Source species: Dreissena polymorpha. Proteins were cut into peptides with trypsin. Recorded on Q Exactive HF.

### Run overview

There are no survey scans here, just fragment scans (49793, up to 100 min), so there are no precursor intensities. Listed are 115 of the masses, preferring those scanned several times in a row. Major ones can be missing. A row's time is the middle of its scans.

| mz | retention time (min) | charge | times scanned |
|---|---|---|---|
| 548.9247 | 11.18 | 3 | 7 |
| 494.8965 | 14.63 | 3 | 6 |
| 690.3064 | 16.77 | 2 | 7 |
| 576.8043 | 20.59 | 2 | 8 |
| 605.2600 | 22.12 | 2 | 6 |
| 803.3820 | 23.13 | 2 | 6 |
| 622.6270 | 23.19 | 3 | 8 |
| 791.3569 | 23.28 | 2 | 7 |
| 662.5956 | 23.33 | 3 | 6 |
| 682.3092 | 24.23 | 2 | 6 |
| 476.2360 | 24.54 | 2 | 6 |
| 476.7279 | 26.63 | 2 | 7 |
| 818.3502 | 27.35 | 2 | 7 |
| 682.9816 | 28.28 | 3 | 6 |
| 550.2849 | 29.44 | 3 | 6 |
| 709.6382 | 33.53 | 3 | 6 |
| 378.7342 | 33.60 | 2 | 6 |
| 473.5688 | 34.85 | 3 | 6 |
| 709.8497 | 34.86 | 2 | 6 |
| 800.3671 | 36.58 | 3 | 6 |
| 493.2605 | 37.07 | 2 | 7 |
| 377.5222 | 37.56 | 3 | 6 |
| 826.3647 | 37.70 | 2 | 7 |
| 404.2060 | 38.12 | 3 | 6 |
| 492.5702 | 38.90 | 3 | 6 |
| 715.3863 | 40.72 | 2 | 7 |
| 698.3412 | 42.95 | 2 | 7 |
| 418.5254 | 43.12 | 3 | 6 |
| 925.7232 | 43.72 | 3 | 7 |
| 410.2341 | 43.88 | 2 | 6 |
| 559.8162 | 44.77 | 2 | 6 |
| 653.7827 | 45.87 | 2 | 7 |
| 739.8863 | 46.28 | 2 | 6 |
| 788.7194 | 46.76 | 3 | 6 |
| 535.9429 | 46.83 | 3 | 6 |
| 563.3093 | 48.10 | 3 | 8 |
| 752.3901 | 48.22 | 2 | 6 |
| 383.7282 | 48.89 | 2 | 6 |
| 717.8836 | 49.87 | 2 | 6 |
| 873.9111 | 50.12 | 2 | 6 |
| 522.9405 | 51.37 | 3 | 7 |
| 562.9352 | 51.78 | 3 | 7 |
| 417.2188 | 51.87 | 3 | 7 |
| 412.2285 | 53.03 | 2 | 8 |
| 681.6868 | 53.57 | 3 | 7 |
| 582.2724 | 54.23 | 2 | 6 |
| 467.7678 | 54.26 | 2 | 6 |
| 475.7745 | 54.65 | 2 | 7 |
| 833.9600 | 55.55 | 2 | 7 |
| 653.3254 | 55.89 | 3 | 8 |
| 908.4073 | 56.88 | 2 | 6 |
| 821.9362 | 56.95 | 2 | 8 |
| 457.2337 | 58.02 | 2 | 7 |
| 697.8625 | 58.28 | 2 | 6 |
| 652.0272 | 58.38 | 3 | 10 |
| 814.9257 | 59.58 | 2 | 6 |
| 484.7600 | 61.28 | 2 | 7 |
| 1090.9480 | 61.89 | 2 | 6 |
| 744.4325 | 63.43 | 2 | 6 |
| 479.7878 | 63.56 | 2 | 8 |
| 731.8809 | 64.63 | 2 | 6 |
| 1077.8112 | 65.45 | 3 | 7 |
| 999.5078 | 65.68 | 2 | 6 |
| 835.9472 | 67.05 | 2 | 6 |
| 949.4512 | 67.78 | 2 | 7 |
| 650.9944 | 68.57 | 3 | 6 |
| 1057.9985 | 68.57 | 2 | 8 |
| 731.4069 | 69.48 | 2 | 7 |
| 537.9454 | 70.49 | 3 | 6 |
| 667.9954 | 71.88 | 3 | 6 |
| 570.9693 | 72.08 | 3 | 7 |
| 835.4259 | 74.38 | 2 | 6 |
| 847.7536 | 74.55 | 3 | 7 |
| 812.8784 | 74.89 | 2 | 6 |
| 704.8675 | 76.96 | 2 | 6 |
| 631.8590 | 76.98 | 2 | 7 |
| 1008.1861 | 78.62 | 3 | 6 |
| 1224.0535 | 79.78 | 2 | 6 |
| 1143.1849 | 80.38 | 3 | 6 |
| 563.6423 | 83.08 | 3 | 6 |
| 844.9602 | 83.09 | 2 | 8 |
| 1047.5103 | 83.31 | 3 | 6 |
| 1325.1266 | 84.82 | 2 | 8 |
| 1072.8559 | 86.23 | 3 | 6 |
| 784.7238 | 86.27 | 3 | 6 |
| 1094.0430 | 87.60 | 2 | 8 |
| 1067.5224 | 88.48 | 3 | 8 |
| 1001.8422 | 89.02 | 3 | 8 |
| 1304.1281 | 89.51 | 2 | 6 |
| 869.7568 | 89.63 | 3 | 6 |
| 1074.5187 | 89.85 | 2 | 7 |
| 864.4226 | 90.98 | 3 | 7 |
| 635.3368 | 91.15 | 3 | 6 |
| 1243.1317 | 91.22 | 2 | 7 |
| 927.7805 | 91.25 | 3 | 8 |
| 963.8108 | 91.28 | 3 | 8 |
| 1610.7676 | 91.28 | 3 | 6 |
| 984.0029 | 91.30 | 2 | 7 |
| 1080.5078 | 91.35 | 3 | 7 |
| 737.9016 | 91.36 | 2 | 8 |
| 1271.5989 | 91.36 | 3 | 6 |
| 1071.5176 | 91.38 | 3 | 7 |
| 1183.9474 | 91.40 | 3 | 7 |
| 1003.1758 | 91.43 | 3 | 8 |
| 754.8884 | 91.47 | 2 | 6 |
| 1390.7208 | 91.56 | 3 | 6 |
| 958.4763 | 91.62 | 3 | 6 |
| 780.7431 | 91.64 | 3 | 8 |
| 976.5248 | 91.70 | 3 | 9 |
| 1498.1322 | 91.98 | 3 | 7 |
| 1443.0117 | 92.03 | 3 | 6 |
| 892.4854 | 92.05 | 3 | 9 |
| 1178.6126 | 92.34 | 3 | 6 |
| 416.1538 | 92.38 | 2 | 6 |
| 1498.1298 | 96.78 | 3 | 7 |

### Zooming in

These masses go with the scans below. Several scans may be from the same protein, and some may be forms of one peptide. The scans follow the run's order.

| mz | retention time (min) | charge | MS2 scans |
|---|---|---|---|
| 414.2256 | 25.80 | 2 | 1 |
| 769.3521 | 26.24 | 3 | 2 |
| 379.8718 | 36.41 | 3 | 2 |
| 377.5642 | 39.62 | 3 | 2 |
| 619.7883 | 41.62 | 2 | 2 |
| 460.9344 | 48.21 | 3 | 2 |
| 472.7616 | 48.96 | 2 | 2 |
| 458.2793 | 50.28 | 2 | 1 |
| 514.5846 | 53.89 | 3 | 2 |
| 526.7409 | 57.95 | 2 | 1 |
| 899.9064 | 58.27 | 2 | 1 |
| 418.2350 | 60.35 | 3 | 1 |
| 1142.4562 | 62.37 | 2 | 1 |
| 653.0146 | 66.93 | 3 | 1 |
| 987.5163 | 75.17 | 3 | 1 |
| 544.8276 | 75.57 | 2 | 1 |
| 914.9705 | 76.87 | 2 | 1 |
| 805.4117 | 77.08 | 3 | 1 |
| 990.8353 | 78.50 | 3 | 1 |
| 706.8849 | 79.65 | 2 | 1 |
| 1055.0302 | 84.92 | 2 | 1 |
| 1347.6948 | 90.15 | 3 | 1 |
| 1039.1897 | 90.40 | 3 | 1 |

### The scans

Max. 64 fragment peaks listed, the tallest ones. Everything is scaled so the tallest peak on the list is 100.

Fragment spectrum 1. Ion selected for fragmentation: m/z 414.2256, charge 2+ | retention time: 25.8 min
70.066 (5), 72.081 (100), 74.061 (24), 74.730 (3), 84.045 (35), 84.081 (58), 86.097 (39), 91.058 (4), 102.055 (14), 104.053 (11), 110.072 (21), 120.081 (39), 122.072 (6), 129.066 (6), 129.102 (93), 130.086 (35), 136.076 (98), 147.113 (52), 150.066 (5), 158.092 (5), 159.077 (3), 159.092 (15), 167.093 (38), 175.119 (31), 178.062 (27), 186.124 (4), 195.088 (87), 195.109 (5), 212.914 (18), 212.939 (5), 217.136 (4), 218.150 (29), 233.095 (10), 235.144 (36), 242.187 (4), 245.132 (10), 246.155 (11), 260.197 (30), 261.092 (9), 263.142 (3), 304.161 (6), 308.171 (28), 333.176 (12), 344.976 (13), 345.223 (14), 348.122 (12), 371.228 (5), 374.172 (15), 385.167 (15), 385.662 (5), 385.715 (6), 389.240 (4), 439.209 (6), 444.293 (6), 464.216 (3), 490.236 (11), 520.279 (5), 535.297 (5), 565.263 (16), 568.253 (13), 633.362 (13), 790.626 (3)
Annotation: 147.11 y1 +K, 260.20 y2 +L, 389.24 y3 +E, 520.28 y4 +M, 633.36 y5 +I, 385.72 y6++ +H, 195.09 b2 +GH, 308.17 b3 +I, 439.21 b4 +M, 568.25 b5 +E, 129.10 y1-H2O, 130.09 y1-NH3, 242.19 y2-H2O, 371.23 y3-H2O, 167.09 a2, 374.17 int(IME), 84.05 Imm-E-H2O, 84.08 Imm-K-NH3, 86.10 Imm-L/I, 102.06 Imm-E, 104.05 Imm-M, 110.07 Imm-H
Putative peptide: GHIMELK
Conf.: 99%
Lower-ranked matches: none found
Protein: Sushi, von Willebrand factor type A, EGF and pentraxin domain-containing protein 1 (DPMN_082738, A0A9D3Y9T2)

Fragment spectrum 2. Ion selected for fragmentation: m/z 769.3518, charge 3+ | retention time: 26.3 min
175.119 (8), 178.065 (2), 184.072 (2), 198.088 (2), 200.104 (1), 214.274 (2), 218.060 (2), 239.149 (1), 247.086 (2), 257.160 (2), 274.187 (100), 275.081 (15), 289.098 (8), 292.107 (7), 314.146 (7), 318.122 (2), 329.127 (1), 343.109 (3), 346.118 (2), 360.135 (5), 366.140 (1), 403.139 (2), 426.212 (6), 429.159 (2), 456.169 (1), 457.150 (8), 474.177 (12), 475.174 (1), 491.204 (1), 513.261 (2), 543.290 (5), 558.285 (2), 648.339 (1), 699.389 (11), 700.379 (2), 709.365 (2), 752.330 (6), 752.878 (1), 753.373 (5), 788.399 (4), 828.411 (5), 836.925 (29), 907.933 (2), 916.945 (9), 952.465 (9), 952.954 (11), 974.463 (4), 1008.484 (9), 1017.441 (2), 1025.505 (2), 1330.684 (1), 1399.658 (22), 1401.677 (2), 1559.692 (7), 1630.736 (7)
Annotation: 175.12 y1 +R, 274.19 y2 +V, 543.29 y5 +PGD, 699.39 y6 +R, 1025.51 y9 +PND, 513.26 y9++, 709.37 y12++ +TYK, 752.88 y13++ +S, 788.40 y14++ +A, 836.93 y15++ +P, 916.95 y16++ +C[+57.0215], 952.47 y17++ +A, 275.08 b3 +GGC[+57.0215], 403.14 b4 +Q, 474.18 b5 +A, 257.16 y2-NH3, 1008.48 y9-NH3, 828.41 y15-NH3++, 907.93 y16-H2O++, 456.17 b5-H2O, 457.15 b5-NH3, 247.09 a3, 200.10 int(QA), 218.06 int(GC[+57.0215]), 289.10 int(C[+57.0215]Q), 329.13 int(AC[+57.0215]P), 346.12 int(GC[+57.0215]Q), 360.14 int(C[+57.0215]QA), 426.21 int(DRPG), 648.34 int(PASTYK)
Putative peptide: GGC[+57.0215]QAC[+57.0215]PASTYKPNDRPGDVR
Conf.: 99%
Lower-ranked matches: none found
Protein: Sushi, von Willebrand factor type A, EGF and pentraxin domain-containing protein 1 (DPMN_082738, A0A9D3Y9T2)

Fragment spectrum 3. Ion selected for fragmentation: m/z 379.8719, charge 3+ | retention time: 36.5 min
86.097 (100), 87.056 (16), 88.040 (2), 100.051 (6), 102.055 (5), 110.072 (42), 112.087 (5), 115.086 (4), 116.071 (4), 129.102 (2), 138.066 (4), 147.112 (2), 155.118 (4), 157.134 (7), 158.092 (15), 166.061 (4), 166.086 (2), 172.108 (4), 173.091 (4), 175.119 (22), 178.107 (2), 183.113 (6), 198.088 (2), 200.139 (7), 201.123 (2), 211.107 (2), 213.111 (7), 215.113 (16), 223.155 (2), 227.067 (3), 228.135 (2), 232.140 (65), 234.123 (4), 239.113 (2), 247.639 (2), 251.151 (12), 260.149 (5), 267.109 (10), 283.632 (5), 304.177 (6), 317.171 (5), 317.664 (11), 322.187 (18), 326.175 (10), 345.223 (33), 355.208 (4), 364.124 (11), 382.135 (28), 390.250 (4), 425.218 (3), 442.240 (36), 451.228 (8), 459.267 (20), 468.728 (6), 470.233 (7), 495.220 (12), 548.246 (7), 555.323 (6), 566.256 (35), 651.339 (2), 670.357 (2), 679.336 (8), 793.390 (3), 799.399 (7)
Annotation: 175.12 y1 +R, 232.14 y2 +G, 345.22 y3 +I, 459.27 y4 +N, 322.19 b3 +ALH, 451.23 b4 +E, 566.26 b5 +D, 283.63 b5++, 679.34 b6 +L, 793.39 b7 +N, 158.09 y1-NH3, 215.11 y2-NH3, 442.24 y4-NH3, 555.32 y5-NH3, 670.36 y6-NH3, 799.40 y7-NH3, 468.73 y8-NH3++, 304.18 b3-H2O, 548.25 b5-H2O, 157.13 a2, 200.14 int(LN-CO), 223.16 int(LH-CO), 228.14 int(LN), 239.11 int(HE-CO), 251.15 int(LH), 267.11 int(HE), 364.12 int(HED-H2O), 382.14 int(HED), 495.22 int(LHED), 86.10 Imm-L/I, 87.06 Imm-N, 88.04 Imm-D, 102.06 Imm-E, 110.07 Imm-H, 112.09 Imm-R-NH3
Putative peptide: ALHEDLNIGR
Conf.: 99%
Lower-ranked matches: none found
Protein: Sushi, von Willebrand factor type A, EGF and pentraxin domain-containing protein 1 (DPMN_082738, A0A9D3Y9T2)

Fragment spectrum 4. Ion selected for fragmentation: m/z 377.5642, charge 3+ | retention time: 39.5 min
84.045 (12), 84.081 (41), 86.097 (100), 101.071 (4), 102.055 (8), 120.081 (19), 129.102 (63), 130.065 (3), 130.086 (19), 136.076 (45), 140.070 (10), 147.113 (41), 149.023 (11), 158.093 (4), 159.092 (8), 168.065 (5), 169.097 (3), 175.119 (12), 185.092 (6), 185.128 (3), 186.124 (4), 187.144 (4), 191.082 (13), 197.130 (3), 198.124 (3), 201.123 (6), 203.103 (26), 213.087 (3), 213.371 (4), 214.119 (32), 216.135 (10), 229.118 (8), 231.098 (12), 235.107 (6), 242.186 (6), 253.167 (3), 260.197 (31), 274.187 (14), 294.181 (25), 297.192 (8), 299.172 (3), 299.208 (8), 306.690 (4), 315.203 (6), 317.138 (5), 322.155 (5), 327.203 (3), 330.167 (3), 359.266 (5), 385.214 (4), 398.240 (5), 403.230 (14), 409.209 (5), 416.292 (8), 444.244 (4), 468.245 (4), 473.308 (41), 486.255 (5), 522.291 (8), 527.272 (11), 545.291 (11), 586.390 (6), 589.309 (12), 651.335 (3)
Annotation: 147.11 y1 +K, 260.20 y2 +L, 359.27 y3 +V, 416.29 y4 +G, 473.31 y5 +G, 586.39 y6 +L, 216.14 b2 +SK, 315.20 b3 +V, 444.24 b4 +E, 545.29 b5 +T, 129.10 y1-H2O, 130.09 y1-NH3, 242.19 y2-H2O, 198.12 b2-H2O, 297.19 b3-H2O, 214.12 int(GGV), 327.20 int(LGGV), 330.17 int(VET), 84.05 Imm-E-H2O, 84.08 Imm-K-NH3, 86.10 Imm-L/I, 102.06 Imm-E
Putative peptide: SKVETLGGVLK
Conf.: 99%
Lower-ranked matches: none found
Protein: Sushi, von Willebrand factor type A, EGF and pentraxin domain-containing protein 1 (DPMN_082738, A0A9D3Y9T2)

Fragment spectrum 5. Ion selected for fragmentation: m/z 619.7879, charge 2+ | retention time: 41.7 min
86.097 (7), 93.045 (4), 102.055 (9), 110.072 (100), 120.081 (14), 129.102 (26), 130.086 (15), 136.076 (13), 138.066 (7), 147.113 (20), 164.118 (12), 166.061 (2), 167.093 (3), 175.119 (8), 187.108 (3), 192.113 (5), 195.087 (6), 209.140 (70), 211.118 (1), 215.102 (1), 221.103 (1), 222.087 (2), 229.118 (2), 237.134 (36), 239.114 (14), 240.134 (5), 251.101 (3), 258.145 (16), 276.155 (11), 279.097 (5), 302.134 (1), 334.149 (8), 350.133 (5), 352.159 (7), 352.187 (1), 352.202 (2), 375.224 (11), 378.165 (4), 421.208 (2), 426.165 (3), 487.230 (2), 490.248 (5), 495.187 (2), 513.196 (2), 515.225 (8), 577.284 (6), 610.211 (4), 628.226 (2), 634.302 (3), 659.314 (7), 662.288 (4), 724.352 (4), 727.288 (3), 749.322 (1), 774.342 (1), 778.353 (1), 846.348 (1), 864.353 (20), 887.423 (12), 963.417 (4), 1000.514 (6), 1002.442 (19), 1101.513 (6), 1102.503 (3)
Annotation: 147.11 y1 +K, 276.16 y2 +E, 375.22 y3 +V, 490.25 y4 +D, 577.28 y5 +S, 724.35 y6 +F, 887.42 y7 +Y, 1002.44 y8 +D, 1101.51 y9 +V, 237.13 b2 +HV, 352.16 b3 +D, 515.23 b4 +Y, 662.29 b5 +F, 749.32 b6 +S, 864.35 b7 +D, 963.42 b8 +V, 129.10 y1-H2O, 130.09 y1-NH3, 258.15 y2-H2O, 334.15 b3-H2O, 846.35 b7-H2O, 209.14 a2, 487.23 a4, 634.30 a5, 187.11 int(VD-CO), 215.10 int(VD), 229.12 int(VE), 251.10 int(DY-CO), 279.10 int(DY), 302.13 int(SDV), 350.13 int(FSD), 378.17 int(VDY), 426.17 int(DYF), 513.20 int(DYFS), 102.06 Imm-E, 110.07 Imm-H, 120.08 Imm-F, 136.08 Imm-Y
Putative peptide: HVDYFSDVEK
Conf.: 99%
Lower-ranked matches: none found
Protein: Sushi, von Willebrand factor type A, EGF and pentraxin domain-containing protein 1 (DPMN_082738, A0A9D3Y9T2)

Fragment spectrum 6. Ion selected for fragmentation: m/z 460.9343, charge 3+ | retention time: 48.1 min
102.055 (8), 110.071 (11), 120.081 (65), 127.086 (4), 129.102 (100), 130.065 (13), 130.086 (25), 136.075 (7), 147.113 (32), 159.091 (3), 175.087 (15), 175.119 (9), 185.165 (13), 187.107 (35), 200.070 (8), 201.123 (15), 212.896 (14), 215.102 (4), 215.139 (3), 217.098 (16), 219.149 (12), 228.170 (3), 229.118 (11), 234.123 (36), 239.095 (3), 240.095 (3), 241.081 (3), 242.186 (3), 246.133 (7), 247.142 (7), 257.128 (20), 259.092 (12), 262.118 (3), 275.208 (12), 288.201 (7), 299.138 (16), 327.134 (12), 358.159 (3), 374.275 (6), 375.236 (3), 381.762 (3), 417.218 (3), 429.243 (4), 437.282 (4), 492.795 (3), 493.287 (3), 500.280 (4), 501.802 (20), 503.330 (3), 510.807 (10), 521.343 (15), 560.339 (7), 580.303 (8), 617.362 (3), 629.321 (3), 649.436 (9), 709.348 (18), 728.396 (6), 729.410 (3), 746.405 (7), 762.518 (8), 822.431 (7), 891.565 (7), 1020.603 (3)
Annotation: 147.11 y1 +K, 275.21 y2 +K, 374.28 y3 +V, 521.34 y4 +F, 649.44 y5 +K, 762.52 y6 +I, 381.76 y6++, 891.57 y7 +E, 1020.60 y8 +E, 510.81 y8++, 560.34 y9++ +V, 262.12 b2 +NF, 129.10 y1-H2O, 130.09 y1-NH3, 503.33 y4-H2O, 437.28 y7-H2O++, 501.80 y8-H2O++, 234.12 a2, 358.16 int(VEE), 375.24 int(KFV), 102.06 Imm-E, 120.08 Imm-F
Putative peptide: NFVEEIKFVKK
Conf.: 99%
Lower-ranked matches: none found
Protein: Sushi, von Willebrand factor type A, EGF and pentraxin domain-containing protein 1 (DPMN_082738, A0A9D3Y9T2)

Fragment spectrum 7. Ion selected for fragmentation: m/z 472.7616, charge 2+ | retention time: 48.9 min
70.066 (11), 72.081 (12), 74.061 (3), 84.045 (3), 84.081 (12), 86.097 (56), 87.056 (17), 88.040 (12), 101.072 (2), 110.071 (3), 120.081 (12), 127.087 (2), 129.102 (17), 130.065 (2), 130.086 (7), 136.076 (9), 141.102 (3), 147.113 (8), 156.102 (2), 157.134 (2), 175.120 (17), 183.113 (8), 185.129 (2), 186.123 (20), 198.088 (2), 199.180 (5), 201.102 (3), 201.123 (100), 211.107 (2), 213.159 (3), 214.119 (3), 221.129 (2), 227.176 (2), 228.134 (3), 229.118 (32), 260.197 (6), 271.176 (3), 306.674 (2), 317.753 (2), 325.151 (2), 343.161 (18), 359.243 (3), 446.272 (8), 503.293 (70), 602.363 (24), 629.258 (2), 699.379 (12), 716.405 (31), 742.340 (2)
Annotation: 175.12 y1 +R, 359.24 y3 +AI, 446.27 y4 +S, 503.29 y5 +G, 602.36 y6 +V, 716.41 y7 +N, 229.12 b2 +DL, 343.16 b3 +N, 271.18 y2-NH3, 699.38 y7-NH3, 211.11 b2-H2O, 325.15 b3-H2O, 88.04 a1, 201.12 a2, 157.13 int(AI-CO), 185.13 int(AI), 186.12 int(NV-CO), 214.12 int(NV), 228.13 int(LN), 72.08 Imm-V, 86.10 Imm-L/I, 87.06 Imm-N
Putative peptide: DLNVGSAIR
Conf.: 99%
Lower-ranked matches: none found
Protein: a variant or close relative of Sushi, von Willebrand factor type A, EGF and pentraxin domain-containing protein 1 (DPMN_082738, A0A9D3Y9T2)

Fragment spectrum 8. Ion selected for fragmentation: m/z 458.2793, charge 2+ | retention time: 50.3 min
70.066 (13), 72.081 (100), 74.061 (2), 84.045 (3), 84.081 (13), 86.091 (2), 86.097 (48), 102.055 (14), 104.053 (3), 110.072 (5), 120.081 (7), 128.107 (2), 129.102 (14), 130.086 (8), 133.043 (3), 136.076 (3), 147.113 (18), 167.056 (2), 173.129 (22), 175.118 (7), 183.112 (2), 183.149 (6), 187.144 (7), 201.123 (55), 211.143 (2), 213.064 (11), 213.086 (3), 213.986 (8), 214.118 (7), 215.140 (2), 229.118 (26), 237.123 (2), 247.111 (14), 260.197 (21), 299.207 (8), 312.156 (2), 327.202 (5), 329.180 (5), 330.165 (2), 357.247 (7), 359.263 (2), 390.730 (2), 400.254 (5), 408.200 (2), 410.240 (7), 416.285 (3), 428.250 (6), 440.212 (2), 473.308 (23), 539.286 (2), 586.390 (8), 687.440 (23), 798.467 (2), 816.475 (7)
Compared with scan 4, this peptide measures about 215.13 Da lighter. Shared peaks include scan 4's y1, y2, y3, y4, y5 and y6. Moved by the same mass: that scan's b4 to 229.12 (b2 here), b5 to 330.17 (b3 here).
Annotation: 147.11 y1 +K, 260.20 y2 +L, 359.26 y3 +V, 416.29 y4 +G, 473.31 y5 +G, 586.39 y6 +L, 687.44 y7 +T, 816.48 y8 +E, 229.12 b2 +VE, 330.17 b3 +T, 129.10 y1-H2O, 130.09 y1-NH3, 798.47 y8-H2O, 312.16 b3-H2O, 539.29 b6-H2O, 201.12 a2, 187.14 int(TL-CO), 214.12 int(GGV), 215.14 int(TL), 327.20 int(LGGV), 329.18 int(TLGG), 72.08 Imm-V, 74.06 Imm-T, 84.05 Imm-E-H2O, 84.08 Imm-K-NH3, 86.10 Imm-L/I, 102.06 Imm-E
Putative peptide: VETLGGVLK
Conf.: 99%
Lower-ranked matches: none found
Protein: Sushi, von Willebrand factor type A, EGF and pentraxin domain-containing protein 1 (DPMN_082738, A0A9D3Y9T2)

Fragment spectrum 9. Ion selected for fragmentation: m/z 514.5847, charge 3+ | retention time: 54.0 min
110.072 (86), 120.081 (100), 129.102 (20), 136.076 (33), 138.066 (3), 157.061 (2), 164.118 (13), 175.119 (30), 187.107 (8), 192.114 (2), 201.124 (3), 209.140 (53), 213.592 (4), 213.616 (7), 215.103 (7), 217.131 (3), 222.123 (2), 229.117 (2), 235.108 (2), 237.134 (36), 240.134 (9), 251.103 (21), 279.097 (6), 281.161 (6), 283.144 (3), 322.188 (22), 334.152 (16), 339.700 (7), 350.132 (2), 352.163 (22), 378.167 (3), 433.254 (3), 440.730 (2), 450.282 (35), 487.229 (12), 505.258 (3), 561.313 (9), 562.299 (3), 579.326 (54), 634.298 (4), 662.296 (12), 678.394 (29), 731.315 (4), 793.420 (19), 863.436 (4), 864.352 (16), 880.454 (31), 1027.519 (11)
Relative to scan 5, the neutral mass is about 303.17 Da heavier. Shared peaks include that scan's b2, b3, b5 and b7. Moved by the same mass: that scan's y1 to 450.28 (y3 here), y2 to 579.33 (y4 here), y3 to 678.39 (y5 here), y4 to 793.42 (y6 here), y5 to 880.45 (y7 here).
Annotation: 175.12 y1 +R, 322.19 y2 +F, 450.28 y3 +K, 579.33 y4 +E, 678.39 y5 +V, 339.70 y5++, 793.42 y6 +D, 880.45 y7 +S, 440.73 y7++, 1027.52 y8 +F, 237.13 b2 +HV, 352.16 b3 +D, 662.30 b5 +YF, 864.35 b7 +SD, 433.25 y3-NH3, 217.13 y3-NH3++, 561.31 y4-H2O, 562.30 y4-NH3, 281.16 y4-H2O++, 505.26 y8-H2O++, 334.15 b3-H2O, 731.32 b6-H2O, 209.14 a2, 634.30 a5, 187.11 int(VD-CO), 201.12 int(VE-CO), 215.10 int(VD), 229.12 int(VE), 235.11 int(FS), 251.10 int(DY-CO), 279.10 int(DY), 350.13 int(FSD), 378.17 int(VDY), 110.07 Imm-H, 120.08 Imm-F, 136.08 Imm-Y
Putative peptide: HVDYFSDVEKFR
Conf.: 99%
Lower-ranked matches: none found
Protein: Sushi, von Willebrand factor type A, EGF and pentraxin domain-containing protein 1 (DPMN_082738, A0A9D3Y9T2)

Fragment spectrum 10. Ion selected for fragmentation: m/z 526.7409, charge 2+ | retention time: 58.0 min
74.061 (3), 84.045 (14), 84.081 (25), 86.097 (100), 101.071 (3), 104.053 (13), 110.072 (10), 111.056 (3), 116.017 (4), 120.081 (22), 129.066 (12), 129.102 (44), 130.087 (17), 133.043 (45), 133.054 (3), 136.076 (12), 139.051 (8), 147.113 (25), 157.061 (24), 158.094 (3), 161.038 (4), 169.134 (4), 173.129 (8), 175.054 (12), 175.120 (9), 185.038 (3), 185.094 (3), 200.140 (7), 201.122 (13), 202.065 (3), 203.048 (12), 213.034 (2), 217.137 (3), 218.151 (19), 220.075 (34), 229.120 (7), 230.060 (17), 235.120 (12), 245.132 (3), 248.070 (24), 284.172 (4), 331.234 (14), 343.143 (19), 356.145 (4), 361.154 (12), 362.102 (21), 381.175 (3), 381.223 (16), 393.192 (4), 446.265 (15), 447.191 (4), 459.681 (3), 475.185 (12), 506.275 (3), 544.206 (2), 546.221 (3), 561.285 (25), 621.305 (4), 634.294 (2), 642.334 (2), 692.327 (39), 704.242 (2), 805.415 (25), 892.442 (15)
Annotation: 147.11 y1 +K, 218.15 y2 +A, 331.23 y3 +L, 446.27 y4 +D, 561.29 y5 +D, 692.33 y6 +M, 805.42 y7 +L, 892.44 y8 +S, 248.07 b2 +C[+57.0215]S, 361.15 b3 +L, 129.10 y1-H2O, 130.09 y1-NH3, 200.14 y2-H2O, 201.12 y2-NH3, 230.06 b2-H2O, 343.14 b3-H2O, 704.24 b6-H2O, 133.04 a1, 220.08 a2, 217.14 int(LM-CO), 229.12 int(DL), 245.13 int(LM), 362.10 int(MDD), 447.19 int(SLMD), 475.19 int(LMDD), 84.08 Imm-K-NH3, 86.10 Imm-L/I, 104.05 Imm-M
Putative peptide: C[+57.0215]SLMDDLAK
Conf.: 99%
Lower-ranked matches: none found
Protein: Sushi, von Willebrand factor type A, EGF and pentraxin domain-containing protein 1 (DPMN_082738, A0A9D3Y9T2)

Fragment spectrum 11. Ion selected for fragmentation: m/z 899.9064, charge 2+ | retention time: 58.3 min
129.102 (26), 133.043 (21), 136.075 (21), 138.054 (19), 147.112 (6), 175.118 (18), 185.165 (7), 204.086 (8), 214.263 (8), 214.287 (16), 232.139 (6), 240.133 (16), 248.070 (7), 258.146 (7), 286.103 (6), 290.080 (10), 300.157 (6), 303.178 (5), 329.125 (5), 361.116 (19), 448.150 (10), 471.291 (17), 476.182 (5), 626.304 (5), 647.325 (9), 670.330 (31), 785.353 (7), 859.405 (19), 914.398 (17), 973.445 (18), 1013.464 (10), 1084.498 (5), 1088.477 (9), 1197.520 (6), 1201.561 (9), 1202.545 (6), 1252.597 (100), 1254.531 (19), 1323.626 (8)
Annotation: 175.12 y1 +R, 232.14 y2 +G, 303.18 y3 +A, 670.33 y6 +GFY, 785.35 y7 +N[+0.9840], 914.40 y8 +E, 1013.46 y9 +V, 1084.50 y10 +A, 1252.60 y12 +PA, 1323.63 y13 +A, 476.18 b4, 329.13 b3-H2O, 240.13 int(APA), 248.07 int(SC[+57.0215]), 290.08 int(C[+57.0215]E), 300.16 int(AVE), 361.12 int(C[+57.0215]EA), 448.15 int(SC[+57.0215]EA), 133.04 Imm-C(cam), 136.08 Imm-Y
Putative peptide: VSC[+57.0215]EAPAAVEN[+0.9840]GFYAGR
Conf.: 99%
Lower-ranked matches: none found
Protein: a variant or close relative of Sushi, von Willebrand factor type A, EGF and pentraxin domain-containing protein 1 (DPMN_082738, A0A9D3Y9T2)

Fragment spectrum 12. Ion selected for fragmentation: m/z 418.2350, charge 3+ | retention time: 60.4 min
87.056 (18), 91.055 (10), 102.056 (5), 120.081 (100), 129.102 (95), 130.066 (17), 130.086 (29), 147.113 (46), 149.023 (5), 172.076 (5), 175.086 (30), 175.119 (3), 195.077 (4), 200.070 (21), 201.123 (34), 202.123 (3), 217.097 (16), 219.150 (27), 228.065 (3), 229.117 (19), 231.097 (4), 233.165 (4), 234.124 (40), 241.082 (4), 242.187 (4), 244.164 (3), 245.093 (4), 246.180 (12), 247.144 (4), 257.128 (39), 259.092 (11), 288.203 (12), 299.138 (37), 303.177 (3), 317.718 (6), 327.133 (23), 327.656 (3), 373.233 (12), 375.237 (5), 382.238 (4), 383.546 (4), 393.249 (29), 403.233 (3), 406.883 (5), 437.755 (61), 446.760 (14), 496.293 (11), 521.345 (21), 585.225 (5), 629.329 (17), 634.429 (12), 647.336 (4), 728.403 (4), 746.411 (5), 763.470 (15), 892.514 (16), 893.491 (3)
Compared with scan 6, this peptide measures about 128.10 Da lighter. Shared peaks include scan 6's y1. Shifted by that mass, divided by the ion's charge: that scan's y3 to 246.18 (y2 here), y4 to 393.25 (y3 here), y5 to 521.35 (y4 here), y6 to 634.43 (y5 here), y6++ to 317.72 (y5++ here).
Annotation: 147.11 y1 +K, 246.18 y2 +V, 393.25 y3 +F, 521.35 y4 +K, 634.43 y5 +I, 317.72 y5++, 763.47 y6 +E, 382.24 y6++, 892.51 y7 +E, 446.76 y7++, 496.29 y8++ +V, 129.10 y1-H2O, 130.09 y1-NH3, 375.24 y3-H2O, 373.23 y6-H2O++, 437.76 y7-H2O++, 245.09 b2-NH3, 87.06 a1, 234.12 a2, 201.12 int(VE-CO), 219.15 int(FV-CO), 229.12 int(VE), 231.10 int(EE-CO), 241.08 int(EE-H2O), 242.19 int(IK), 247.14 int(FV), 259.09 int(EE), 102.06 Imm-E, 120.08 Imm-F
Putative peptide: NFVEEIKFVK
Conf.: 99%
Lower-ranked matches: none found
Protein: Sushi, von Willebrand factor type A, EGF and pentraxin domain-containing protein 1 (DPMN_082738, A0A9D3Y9T2)

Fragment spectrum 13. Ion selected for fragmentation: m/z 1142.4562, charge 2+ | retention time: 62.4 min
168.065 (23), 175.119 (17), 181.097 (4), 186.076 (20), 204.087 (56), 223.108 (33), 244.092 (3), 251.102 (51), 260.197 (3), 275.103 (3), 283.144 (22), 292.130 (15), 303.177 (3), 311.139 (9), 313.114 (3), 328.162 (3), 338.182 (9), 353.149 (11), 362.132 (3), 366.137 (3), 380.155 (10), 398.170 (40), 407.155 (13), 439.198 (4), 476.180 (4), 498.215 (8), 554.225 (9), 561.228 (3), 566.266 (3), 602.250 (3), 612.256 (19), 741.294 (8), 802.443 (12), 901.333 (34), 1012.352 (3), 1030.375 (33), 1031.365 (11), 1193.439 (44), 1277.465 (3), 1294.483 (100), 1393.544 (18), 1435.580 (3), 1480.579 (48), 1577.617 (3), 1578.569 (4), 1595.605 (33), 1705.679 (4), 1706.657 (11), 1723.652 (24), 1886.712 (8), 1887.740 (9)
Annotation: 175.12 y1 +R, 338.18 y2 +Y, 498.22 y3 +C[+57.0215], 612.26 y4 +N, 741.29 y5 +E, 901.33 y6 +C[+57.0215], 1030.38 y7 +E, 1193.44 y8 +Y, 1294.48 y9 +T, 1393.54 y10 +V, 1480.58 y11 +S, 1595.61 y12 +D, 1723.65 y13 +Q, 1886.71 y14 +Y, 251.10 b2 +SY, 398.17 b3 +F, 561.23 b4 +Y, 1012.35 y7-H2O, 1277.47 y9-NH3, 1577.62 y12-H2O, 1578.57 y12-NH3, 1705.68 y13-H2O, 1706.66 y13-NH3, 380.16 b3-H2O, 223.11 a2, 244.09 int(QD), 283.14 int(YF-CO), 292.13 int(YQ), 311.14 int(YF), 407.16 int(YQD), 439.20 int(FYQ), 554.23 int(FYQD)
Putative peptide: SYFYQDSVTYEC[+57.0215]ENC[+57.0215]YR
Conf.: 99%
Lower-ranked matches: none found
Protein: a variant or close relative of Sushi, von Willebrand factor type A, EGF and pentraxin domain-containing protein 1 (DPMN_082738, A0A9D3Y9T2)

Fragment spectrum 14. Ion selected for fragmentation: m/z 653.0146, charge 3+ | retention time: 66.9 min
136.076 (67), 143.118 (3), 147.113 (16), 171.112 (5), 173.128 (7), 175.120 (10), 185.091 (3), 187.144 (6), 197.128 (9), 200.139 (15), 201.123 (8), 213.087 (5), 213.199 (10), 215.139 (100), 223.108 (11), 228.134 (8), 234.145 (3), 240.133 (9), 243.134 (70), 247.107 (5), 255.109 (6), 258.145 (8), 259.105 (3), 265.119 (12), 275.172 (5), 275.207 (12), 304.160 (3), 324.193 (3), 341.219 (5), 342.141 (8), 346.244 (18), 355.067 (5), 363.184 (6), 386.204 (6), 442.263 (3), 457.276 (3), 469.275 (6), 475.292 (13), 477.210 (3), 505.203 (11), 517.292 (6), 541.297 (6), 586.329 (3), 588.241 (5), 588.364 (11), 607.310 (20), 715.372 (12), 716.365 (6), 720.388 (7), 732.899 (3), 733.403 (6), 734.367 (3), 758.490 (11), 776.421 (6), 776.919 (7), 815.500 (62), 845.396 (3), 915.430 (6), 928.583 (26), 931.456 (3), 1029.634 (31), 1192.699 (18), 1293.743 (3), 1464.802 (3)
Annotation: 147.11 y1 +K, 275.21 y2 +K, 346.24 y3 +A, 475.29 y4 +E, 588.36 y5 +L, 815.50 y8 +GGL, 928.58 y9 +L, 1029.63 y10 +T, 1192.70 y11 +Y, 1293.74 y12 +T, 1464.80 y15 +GGG, 732.90 y15++, 776.42 y16++ +S, 243.13 b2 +IE, 457.28 y4-H2O, 215.14 a2, 143.12 int(LG-CO), 171.11 int(LG), 200.14 int(AK), 228.13 int(LGG), 247.11 int(TY-H2O), 259.11 int(SGGG), 265.12 int(TY), 341.22 int(LGGL), 442.26 int(LEAK), 136.08 Imm-Y, 776.92 y16++ iso1
Putative peptide: IEYSGGGTYTLGGLLEAKK
Conf.: 99%
Lower-ranked matches: none found
Protein: Sushi, von Willebrand factor type A, EGF and pentraxin domain-containing protein 1 (DPMN_082738, A0A9D3Y9T2)

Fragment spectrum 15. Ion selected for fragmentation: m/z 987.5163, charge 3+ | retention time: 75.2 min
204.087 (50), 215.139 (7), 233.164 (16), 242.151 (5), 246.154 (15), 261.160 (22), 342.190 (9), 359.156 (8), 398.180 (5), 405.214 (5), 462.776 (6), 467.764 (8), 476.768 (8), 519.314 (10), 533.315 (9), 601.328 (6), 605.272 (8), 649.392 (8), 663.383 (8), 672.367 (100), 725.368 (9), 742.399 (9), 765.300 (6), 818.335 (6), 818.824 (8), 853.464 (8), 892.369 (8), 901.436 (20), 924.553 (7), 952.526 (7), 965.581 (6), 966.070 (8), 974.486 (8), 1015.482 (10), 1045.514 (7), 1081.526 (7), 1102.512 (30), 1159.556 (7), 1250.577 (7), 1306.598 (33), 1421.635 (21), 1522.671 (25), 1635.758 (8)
Annotation: 246.15 y2 +AR, 672.37 y6, 901.44 y9 +GGD, 1015.48 y10 +N, 1102.51 y11 +S, 1306.60 y13 +GF, 1421.64 y14 +D, 1522.67 y15 +T, 1635.76 y16 +L, 342.19 b3 +NAR, 725.37 b7, 853.46 b8 +K, 952.53 b9 +V, 476.77 b9++, 533.32 b10++ +I, 663.38 b12++ +FL, 1045.51 y20-H2O++, 467.76 b9-H2O++, 215.14 int(LT), 233.16 int(IF-CO), 261.16 int(IF)
Putative peptide: NARPTANKVIFLLTDGFSNGGDPTVEAR
Conf.: 99%
Lower-ranked matches: none found
Protein: Sushi, von Willebrand factor type A, EGF and pentraxin domain-containing protein 1 (DPMN_082738, A0A9D3Y9T2)

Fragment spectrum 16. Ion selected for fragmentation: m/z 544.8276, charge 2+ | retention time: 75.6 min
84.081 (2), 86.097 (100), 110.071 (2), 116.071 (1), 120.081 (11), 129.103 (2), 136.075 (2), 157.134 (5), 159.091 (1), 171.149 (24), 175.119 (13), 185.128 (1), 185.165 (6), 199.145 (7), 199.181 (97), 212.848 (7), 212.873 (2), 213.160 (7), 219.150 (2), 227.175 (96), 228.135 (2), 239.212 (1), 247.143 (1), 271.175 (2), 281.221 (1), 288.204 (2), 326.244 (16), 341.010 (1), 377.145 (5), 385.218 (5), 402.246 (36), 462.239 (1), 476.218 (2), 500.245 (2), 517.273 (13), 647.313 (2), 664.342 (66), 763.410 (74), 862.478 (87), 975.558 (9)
Annotation: 175.12 y1 +R, 288.20 y2 +I, 402.25 y3 +N, 517.27 y4 +D, 664.34 y5 +F, 763.41 y6 +V, 862.48 y7 +V, 975.56 y8 +L, 227.18 b2 +LL, 326.24 b3 +V, 271.18 y2-NH3, 385.22 y3-NH3, 500.25 y4-NH3, 647.31 y5-NH3, 199.18 a2, 171.15 int(VV-CO), 185.17 int(LV-CO), 199.15 int(VV), 213.16 int(LV), 219.15 int(VF-CO), 228.14 int(NI), 247.14 int(VF), 377.15 int(FDN), 86.10 Imm-L/I, 120.08 Imm-F
Putative peptide: LLVVFDNIR
Conf.: 99%
Lower-ranked matches: none found
Protein: a variant or close relative of Sushi, von Willebrand factor type A, EGF and pentraxin domain-containing protein 1 (DPMN_082738, A0A9D3Y9T2)

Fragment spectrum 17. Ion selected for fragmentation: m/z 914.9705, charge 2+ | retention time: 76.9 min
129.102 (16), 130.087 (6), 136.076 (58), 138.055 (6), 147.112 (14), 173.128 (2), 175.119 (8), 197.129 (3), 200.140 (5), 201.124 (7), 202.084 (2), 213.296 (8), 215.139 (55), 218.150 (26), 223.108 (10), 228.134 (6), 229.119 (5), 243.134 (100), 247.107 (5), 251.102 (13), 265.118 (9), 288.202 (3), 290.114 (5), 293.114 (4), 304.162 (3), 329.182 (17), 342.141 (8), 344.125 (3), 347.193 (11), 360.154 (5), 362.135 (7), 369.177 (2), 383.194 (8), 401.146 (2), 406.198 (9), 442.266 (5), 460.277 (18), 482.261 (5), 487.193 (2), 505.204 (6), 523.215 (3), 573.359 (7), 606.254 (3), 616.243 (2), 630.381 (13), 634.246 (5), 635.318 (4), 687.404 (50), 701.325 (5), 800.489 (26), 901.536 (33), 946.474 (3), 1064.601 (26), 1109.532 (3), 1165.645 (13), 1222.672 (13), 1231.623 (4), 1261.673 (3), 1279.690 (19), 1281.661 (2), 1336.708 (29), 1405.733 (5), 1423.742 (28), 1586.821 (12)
Compared with scan 14, this peptide measures about 128.10 Da lighter. Shared peaks include scan 14's b2 and y1. Moved by the same mass: scan 14's y3 to 218.15 (y2 here), y4 to 347.19 (y3 here), y5 to 460.28 (y4 here), y8 to 687.40 (y7 here), y9 to 800.49 (y8 here).
Annotation: 147.11 y1 +K, 218.15 y2 +A, 347.19 y3 +E, 460.28 y4 +L, 573.36 y5 +L, 630.38 y6 +G, 687.40 y7 +G, 800.49 y8 +L, 901.54 y9 +T, 1064.60 y10 +Y, 1165.65 y11 +T, 1222.67 y12 +G, 1279.69 y13 +G, 1336.71 y14 +G, 1423.74 y15 +S, 1586.82 y16 +Y, 243.13 b2 +IE, 406.20 b3 +Y, 129.10 y1-H2O, 130.09 y1-NH3, 200.14 y2-H2O, 201.12 y2-NH3, 329.18 y3-H2O, 442.27 y4-H2O, 1261.67 y13-H2O, 1405.73 y15-H2O, 215.14 a2, 202.08 int(SGG), 223.11 int(YS-CO), 228.13 int(LGG), 247.11 int(TY-H2O), 251.10 int(YS), 265.12 int(TY), 293.11 int(EY), 136.08 Imm-Y
Putative peptide: IEYSGGGTYTLGGLLEAK
Conf.: 99%
Lower-ranked matches: none found
Protein: Sushi, von Willebrand factor type A, EGF and pentraxin domain-containing protein 1 (DPMN_082738, A0A9D3Y9T2)

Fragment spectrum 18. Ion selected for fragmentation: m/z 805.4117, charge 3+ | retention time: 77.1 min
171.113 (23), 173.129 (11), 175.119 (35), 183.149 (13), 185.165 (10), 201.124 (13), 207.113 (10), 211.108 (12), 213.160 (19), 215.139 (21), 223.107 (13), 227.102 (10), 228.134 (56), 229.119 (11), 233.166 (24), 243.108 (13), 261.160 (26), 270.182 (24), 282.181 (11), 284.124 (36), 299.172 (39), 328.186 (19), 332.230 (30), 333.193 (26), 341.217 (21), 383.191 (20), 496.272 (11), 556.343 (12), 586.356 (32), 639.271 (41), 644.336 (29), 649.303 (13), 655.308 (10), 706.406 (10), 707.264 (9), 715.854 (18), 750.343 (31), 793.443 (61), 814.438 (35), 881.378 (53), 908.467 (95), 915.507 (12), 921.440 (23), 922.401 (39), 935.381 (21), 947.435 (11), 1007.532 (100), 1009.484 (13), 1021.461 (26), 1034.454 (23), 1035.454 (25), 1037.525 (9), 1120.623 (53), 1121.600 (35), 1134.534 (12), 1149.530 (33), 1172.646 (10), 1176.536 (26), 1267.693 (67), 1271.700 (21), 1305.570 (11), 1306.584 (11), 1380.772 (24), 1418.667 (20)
Annotation: 332.23 y3 +GKK, 706.41 y7, 793.44 y8 +S, 908.47 y9 +D, 1007.53 y10 +V, 1120.62 y11 +L, 1267.69 y12 +F, 1380.77 y13 +I, 707.26 b6, 935.38 b8 +ID, 1034.45 b9 +V, 328.19 int(IDV), 1035.45 b9 iso1
Putative peptide: STM[+15.9949]NQEIDVIFLVDSSTSVGKK
Conf.: 99%
Lower-ranked matches: none found
Protein: Sushi, von Willebrand factor type A, EGF and pentraxin domain-containing protein 1 (DPMN_082738, A0A9D3Y9T2)

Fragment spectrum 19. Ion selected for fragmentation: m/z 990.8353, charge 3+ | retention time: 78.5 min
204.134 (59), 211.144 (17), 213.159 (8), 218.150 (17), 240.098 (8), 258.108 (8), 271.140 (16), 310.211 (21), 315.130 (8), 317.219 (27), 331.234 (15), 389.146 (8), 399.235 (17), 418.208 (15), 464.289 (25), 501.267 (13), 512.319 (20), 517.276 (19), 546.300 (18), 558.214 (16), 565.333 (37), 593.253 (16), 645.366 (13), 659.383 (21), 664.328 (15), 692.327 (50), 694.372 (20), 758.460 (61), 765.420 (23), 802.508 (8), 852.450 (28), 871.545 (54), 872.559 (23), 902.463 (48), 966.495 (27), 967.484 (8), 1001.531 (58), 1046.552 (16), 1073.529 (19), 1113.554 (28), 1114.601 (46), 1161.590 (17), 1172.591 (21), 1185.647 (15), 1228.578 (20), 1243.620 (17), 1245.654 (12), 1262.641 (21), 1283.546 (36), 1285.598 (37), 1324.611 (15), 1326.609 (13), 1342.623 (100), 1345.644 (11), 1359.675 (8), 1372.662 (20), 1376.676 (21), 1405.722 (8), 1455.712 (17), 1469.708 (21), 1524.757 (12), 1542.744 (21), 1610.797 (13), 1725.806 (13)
Annotation: 204.13 y2 +GK, 317.22 y3 +I, 464.29 y4 +F, 565.33 y5 +T, 694.37 y6 +E, 765.42 y7 +A, 852.45 y8 +S, 966.50 y9 +N, 1113.55 y10 +F, 1228.58 y11 +D, 1285.60 y12 +G, 1342.62 y13 +G, 1455.71 y14 +L, 1542.74 y15 +S, 512.32 b6, 659.38 b7 +F, 758.46 b8 +V, 871.55 b9 +I, 1185.65 b12 +GQE, 418.21 y8-NH3++, 1324.61 y13-H2O, 1524.76 y15-H2O, 213.16 int(VI), 240.10 int(QE-H2O), 258.11 int(QE), 271.14 int(GGGV), 315.13 int(GQE)
Putative peptide: IKGGGVFVIGQEQDSLGGDFNSAETFIGK
Conf.: 99%
Lower-ranked matches: none found
Protein: a variant or close relative of Sushi, von Willebrand factor type A, EGF and pentraxin domain-containing protein 1 (DPMN_082738, A0A9D3Y9T2)

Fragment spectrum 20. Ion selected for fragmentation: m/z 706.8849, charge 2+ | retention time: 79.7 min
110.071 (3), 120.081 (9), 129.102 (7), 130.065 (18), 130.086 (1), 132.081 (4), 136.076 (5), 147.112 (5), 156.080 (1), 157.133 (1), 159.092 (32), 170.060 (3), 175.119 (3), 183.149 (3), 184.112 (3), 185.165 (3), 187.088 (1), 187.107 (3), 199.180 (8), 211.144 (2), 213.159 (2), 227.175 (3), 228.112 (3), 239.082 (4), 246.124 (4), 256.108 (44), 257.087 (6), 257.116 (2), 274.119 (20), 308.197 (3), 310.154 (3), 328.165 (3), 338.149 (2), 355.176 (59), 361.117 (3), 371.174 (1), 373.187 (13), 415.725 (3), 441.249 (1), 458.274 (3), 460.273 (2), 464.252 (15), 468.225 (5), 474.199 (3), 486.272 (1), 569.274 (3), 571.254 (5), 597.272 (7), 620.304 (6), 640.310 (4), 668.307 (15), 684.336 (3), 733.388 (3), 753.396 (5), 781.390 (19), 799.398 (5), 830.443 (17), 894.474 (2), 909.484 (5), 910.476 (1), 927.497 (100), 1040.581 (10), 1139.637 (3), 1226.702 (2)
Annotation: 147.11 y1 +K, 460.27 y4 +EAI, 620.30 y5 +C[+57.0215], 733.39 y6 +L, 830.44 y7 +P, 415.73 y7++, 927.50 y8 +P, 464.25 y8++, 1040.58 y9 +L, 274.12 b2 +WS, 373.19 b3 +V, 486.27 b4 +L, 129.10 y1-H2O, 130.09 y1-NH3, 909.48 y8-H2O, 910.48 y8-NH3, 256.11 b2-H2O, 355.18 b3-H2O, 246.12 a2, 458.27 a4, 183.15 int(LP-CO), 185.17 int(VL-CO), 187.11 int(SV), 211.14 int(LP), 213.16 int(VL), 308.20 int(LPP), 361.12 int(C[+57.0215]EA), 371.17 int(PLC[+57.0215]), 468.23 int(PPLC[+57.0215]), 474.20 int(LC[+57.0215]EA), 571.25 int(PLC[+57.0215]EA), 597.27 int(PPLC[+57.0215]E), 668.31 int(PPLC[+57.0215]EA), 684.34 int(PLC[+57.0215]EAI), 159.09 Imm-W
Putative peptide: WSVLPPLC[+57.0215]EAIK
Conf.: 99%
Lower-ranked matches: none found
Protein: a variant or close relative of Sushi, von Willebrand factor type A, EGF and pentraxin domain-containing protein 1 (DPMN_082738, A0A9D3Y9T2)

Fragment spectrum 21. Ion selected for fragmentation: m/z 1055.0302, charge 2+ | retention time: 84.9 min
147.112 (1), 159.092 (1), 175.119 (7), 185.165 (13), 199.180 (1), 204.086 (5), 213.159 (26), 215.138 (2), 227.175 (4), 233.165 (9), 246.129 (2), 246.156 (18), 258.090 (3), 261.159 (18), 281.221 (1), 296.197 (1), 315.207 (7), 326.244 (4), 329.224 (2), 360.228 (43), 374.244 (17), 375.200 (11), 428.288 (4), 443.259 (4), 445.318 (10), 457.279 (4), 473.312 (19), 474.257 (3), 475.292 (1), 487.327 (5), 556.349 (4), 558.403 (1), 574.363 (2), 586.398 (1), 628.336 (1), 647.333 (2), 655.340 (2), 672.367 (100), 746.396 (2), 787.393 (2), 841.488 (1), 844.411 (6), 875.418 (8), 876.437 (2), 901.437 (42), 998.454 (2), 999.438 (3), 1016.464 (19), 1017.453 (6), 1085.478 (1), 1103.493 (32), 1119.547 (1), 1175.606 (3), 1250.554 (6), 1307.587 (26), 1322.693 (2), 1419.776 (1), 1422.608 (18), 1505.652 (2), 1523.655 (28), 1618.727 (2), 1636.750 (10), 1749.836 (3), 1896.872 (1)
Relative to scan 15, the neutral mass is about 851.48 Da lighter. The peaks in common include that scan's y2, y6 and y9.
Annotation: 175.12 y1 +R, 246.16 y2 +A, 375.20 y3 +E, 672.37 y6 +PTV, 787.39 y7 +D, 844.41 y8 +G, 901.44 y9 +G, 1016.46 y10 +N[+0.9840], 1103.49 y11 +S, 1250.55 y12 +F, 1307.59 y13 +G, 1422.61 y14 +D, 1523.66 y15 +T, 1636.75 y16 +L, 1749.84 y17 +L, 875.42 y17++, 213.16 b2 +VI, 360.23 b3 +F, 473.31 b4 +L, 586.40 b5 +L, 655.34 y6-NH3, 998.45 y10-H2O, 999.44 y10-NH3, 1085.48 y11-H2O, 1505.65 y15-H2O, 1618.73 y16-H2O, 841.49 b8-H2O, 185.17 a2, 445.32 a4, 558.40 a5, 199.18 int(LL-CO), 215.14 int(LT), 227.18 int(LL), 233.17 int(IF-CO), 261.16 int(IF), 374.24 int(IFL), 475.29 int(FLLT), 487.33 int(IFLL)
Putative peptide: VIFLLTDGFSN[+0.9840]GGDPTVEAR
Conf.: 99%
Lower-ranked matches: none found
Protein: Sushi, von Willebrand factor type A, EGF and pentraxin domain-containing protein 1 (DPMN_082738, A0A9D3Y9T2)

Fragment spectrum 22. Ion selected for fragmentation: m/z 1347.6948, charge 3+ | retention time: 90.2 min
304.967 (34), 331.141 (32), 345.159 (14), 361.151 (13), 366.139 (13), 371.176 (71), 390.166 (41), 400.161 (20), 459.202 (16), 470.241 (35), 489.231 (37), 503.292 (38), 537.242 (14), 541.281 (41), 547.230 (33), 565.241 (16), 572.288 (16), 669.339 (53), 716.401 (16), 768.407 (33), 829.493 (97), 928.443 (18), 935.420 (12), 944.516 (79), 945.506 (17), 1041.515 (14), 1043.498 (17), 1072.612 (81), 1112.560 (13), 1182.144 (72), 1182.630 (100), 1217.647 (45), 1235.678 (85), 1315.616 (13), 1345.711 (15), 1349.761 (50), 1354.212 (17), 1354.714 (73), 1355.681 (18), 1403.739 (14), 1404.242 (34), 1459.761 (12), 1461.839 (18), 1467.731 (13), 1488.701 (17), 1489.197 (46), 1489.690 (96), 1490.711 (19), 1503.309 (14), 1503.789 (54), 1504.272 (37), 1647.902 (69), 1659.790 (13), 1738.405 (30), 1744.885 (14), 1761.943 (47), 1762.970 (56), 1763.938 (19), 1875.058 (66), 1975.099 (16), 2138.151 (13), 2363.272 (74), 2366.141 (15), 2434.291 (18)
Annotation: 503.29 y5, 716.40 y7 +NV, 829.49 y8 +L, 944.52 y9 +D, 1072.61 y10 +K, 1235.68 y11 +Y, 1461.84 y13 +LL, 1647.90 y15 +GE, 1761.94 y16 +N, 1875.06 y17 +L, 2363.27 y21, 1182.14 y21++, 2434.29 y22 +A, 1217.65 y22++, 1354.21 y24++ +C[+57.0215]I, 1403.74 y25++ +V, 1503.31 y27++ +AQ, 331.14 b3 +WSG, 565.24 b5 +SF, 935.42 b8 +PIC[+57.0215], 1345.71 y24-NH3++, 400.16 b4-H2O, 547.23 b5-H2O, 1315.62 b12-NH3, 1659.79 b15-NH3, 345.16 int(C[+57.0215]IA), 371.18 int(PIC[+57.0215]), 390.17 int(PEY), 459.20 int(C[+57.0215]VAQ), 470.24 int(PIC[+57.0215]V), 541.28 int(PIC[+57.0215]VA), 669.34 int(PIC[+57.0215]VAQ), 1354.71 y24++ iso1, 1404.24 y25++ iso1
Putative peptide: WSGSFPIC[+57.0215]VAQVC[+57.0215]IAPEYVLNGELLYKDLNVGSAIR picked at isotope +2
Conf.: 75%
Lower-ranked matches: WSGSFPIC[+57.0215]VAQ[+0.9840]VC[+57.0215]IAPEYVLNGELLYKDLNVGSAIR picked at isotope +1 [20%]
Protein: a variant or close relative of Sushi, von Willebrand factor type A, EGF and pentraxin domain-containing protein 1 (DPMN_082738, A0A9D3Y9T2)

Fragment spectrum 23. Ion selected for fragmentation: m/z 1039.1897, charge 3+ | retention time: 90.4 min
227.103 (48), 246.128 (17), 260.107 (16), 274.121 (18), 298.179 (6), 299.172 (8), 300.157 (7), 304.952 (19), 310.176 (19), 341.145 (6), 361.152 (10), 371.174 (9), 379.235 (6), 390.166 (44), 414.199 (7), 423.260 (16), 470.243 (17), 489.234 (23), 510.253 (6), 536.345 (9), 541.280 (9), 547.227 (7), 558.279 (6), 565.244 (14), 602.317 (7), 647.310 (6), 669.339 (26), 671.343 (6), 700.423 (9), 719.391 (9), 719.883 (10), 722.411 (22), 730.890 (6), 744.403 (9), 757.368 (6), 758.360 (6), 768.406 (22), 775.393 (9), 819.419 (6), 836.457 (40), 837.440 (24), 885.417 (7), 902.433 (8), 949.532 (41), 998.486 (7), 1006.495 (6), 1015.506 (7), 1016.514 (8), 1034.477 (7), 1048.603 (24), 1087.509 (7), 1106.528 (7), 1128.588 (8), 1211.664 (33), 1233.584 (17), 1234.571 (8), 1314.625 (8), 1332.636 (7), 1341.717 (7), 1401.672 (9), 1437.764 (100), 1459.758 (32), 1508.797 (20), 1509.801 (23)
Annotation: 310.18 y2 +YK, 423.26 y3 +L, 536.35 y4 +L, 722.41 y6 +GE, 836.46 y7 +N, 949.53 y8 +L, 1048.60 y9 +V, 1211.66 y10 +Y, 1437.76 y12 +PE, 719.39 y12++, 1508.80 y13 +A, 274.12 b2 +WS, 565.24 b5 +GSF, 775.39 b7 +PI, 1034.48 b9 +C[+57.0215]V, 1233.58 b11 +AQ, 1332.64 b12 +V, 819.42 y7-NH3, 547.23 b5-H2O, 757.37 b7-H2O, 1087.51 b10-H2O, 1314.63 b12-H2O, 246.13 a2, 227.10 int(PE), 260.11 int(C[+57.0215]V), 299.17 int(VAQ), 300.16 int(GEL), 371.17 int(PIC[+57.0215]), 390.17 int(PEY), 414.20 int(LNGE), 470.24 int(PIC[+57.0215]V), 489.23 int(PEYV), 541.28 int(PIC[+57.0215]VA), 602.32 int(PEYVL), 669.34 int(PIC[+57.0215]VAQ), 1509.80 y13 iso1
Putative peptide: WSGSFPIC[+57.0215]VAQVC[+57.0215]IAPEYVLNGELLYK picked at isotope +2
Conf.: 99%
Lower-ranked matches: none found
Protein: a variant or close relative of Sushi, von Willebrand factor type A, EGF and pentraxin domain-containing protein 1 (DPMN_082738, A0A9D3Y9T2)

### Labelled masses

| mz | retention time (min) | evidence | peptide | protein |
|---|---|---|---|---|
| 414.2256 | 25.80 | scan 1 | GHIMELK | Sushi, von Willebrand factor type A, EGF and pentraxin domain-containing protein 1 (A0A9D3Y9T2) |
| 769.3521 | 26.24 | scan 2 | GGC[+57.0215]QAC[+57.0215]PASTYKPNDRPGDVR | Sushi, von Willebrand factor type A, EGF and pentraxin domain-containing protein 1 (A0A9D3Y9T2) |
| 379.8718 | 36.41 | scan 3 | ALHEDLNIGR | Sushi, von Willebrand factor type A, EGF and pentraxin domain-containing protein 1 (A0A9D3Y9T2) |
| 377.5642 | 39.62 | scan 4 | SKVETLGGVLK | Sushi, von Willebrand factor type A, EGF and pentraxin domain-containing protein 1 (A0A9D3Y9T2) |
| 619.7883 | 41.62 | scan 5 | HVDYFSDVEK | Sushi, von Willebrand factor type A, EGF and pentraxin domain-containing protein 1 (A0A9D3Y9T2) |
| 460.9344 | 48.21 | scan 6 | NFVEEIKFVKK | Sushi, von Willebrand factor type A, EGF and pentraxin domain-containing protein 1 (A0A9D3Y9T2) |
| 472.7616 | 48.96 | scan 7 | DLNVGSAIR | a variant or close relative of Sushi, von Willebrand factor type A, EGF and pentraxin domain-containing protein 1 (A0A9D3Y9T2) |
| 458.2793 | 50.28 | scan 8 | VETLGGVLK | Sushi, von Willebrand factor type A, EGF and pentraxin domain-containing protein 1 (A0A9D3Y9T2) |
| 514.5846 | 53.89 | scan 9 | HVDYFSDVEKFR | Sushi, von Willebrand factor type A, EGF and pentraxin domain-containing protein 1 (A0A9D3Y9T2) |
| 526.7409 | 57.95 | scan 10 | C[+57.0215]SLMDDLAK | Sushi, von Willebrand factor type A, EGF and pentraxin domain-containing protein 1 (A0A9D3Y9T2) |
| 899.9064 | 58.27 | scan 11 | VSC[+57.0215]EAPAAVEN[+0.9840]GFYAGR | a variant or close relative of Sushi, von Willebrand factor type A, EGF and pentraxin domain-containing protein 1 (A0A9D3Y9T2) |
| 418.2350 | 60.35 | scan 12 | NFVEEIKFVK | Sushi, von Willebrand factor type A, EGF and pentraxin domain-containing protein 1 (A0A9D3Y9T2) |
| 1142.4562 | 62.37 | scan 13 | SYFYQDSVTYEC[+57.0215]ENC[+57.0215]YR | a variant or close relative of Sushi, von Willebrand factor type A, EGF and pentraxin domain-containing protein 1 (A0A9D3Y9T2) |
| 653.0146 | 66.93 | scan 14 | IEYSGGGTYTLGGLLEAKK | Sushi, von Willebrand factor type A, EGF and pentraxin domain-containing protein 1 (A0A9D3Y9T2) |
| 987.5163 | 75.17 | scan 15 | NARPTANKVIFLLTDGFSNGGDPTVEAR | Sushi, von Willebrand factor type A, EGF and pentraxin domain-containing protein 1 (A0A9D3Y9T2) |
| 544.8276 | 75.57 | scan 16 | LLVVFDNIR | a variant or close relative of Sushi, von Willebrand factor type A, EGF and pentraxin domain-containing protein 1 (A0A9D3Y9T2) |
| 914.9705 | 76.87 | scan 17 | IEYSGGGTYTLGGLLEAK | Sushi, von Willebrand factor type A, EGF and pentraxin domain-containing protein 1 (A0A9D3Y9T2) |
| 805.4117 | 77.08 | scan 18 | STM[+15.9949]NQEIDVIFLVDSSTSVGKK | Sushi, von Willebrand factor type A, EGF and pentraxin domain-containing protein 1 (A0A9D3Y9T2) |
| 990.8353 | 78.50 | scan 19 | IKGGGVFVIGQEQDSLGGDFNSAETFIGK | a variant or close relative of Sushi, von Willebrand factor type A, EGF and pentraxin domain-containing protein 1 (A0A9D3Y9T2) |
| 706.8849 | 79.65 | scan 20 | WSVLPPLC[+57.0215]EAIK | a variant or close relative of Sushi, von Willebrand factor type A, EGF and pentraxin domain-containing protein 1 (A0A9D3Y9T2) |
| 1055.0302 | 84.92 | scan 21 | VIFLLTDGFSN[+0.9840]GGDPTVEAR | Sushi, von Willebrand factor type A, EGF and pentraxin domain-containing protein 1 (A0A9D3Y9T2) |
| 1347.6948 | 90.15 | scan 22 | WSGSFPIC[+57.0215]VAQVC[+57.0215]IAPEYVLNGELLYKDLNVGSAIR picked at isotope +2 (uncertain) | a variant or close relative of Sushi, von Willebrand factor type A, EGF and pentraxin domain-containing protein 1 (A0A9D3Y9T2) |
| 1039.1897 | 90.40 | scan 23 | WSGSFPIC[+57.0215]VAQVC[+57.0215]IAPEYVLNGELLYK picked at isotope +2 | a variant or close relative of Sushi, von Willebrand factor type A, EGF and pentraxin domain-containing protein 1 (A0A9D3Y9T2) |

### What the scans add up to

- Scans 1, 2, 3, 4, 5, 6, 7, 8, 9, 10, 11, 12, 13, 14, 15, 16, 17, 18, 19, 20, 21, 22 and 23: 23 peptides of Sushi, von Willebrand factor type A, EGF and pentraxin domain-containing protein 1 (DPMN_082738, A0A9D3Y9T2) or of its close relatives.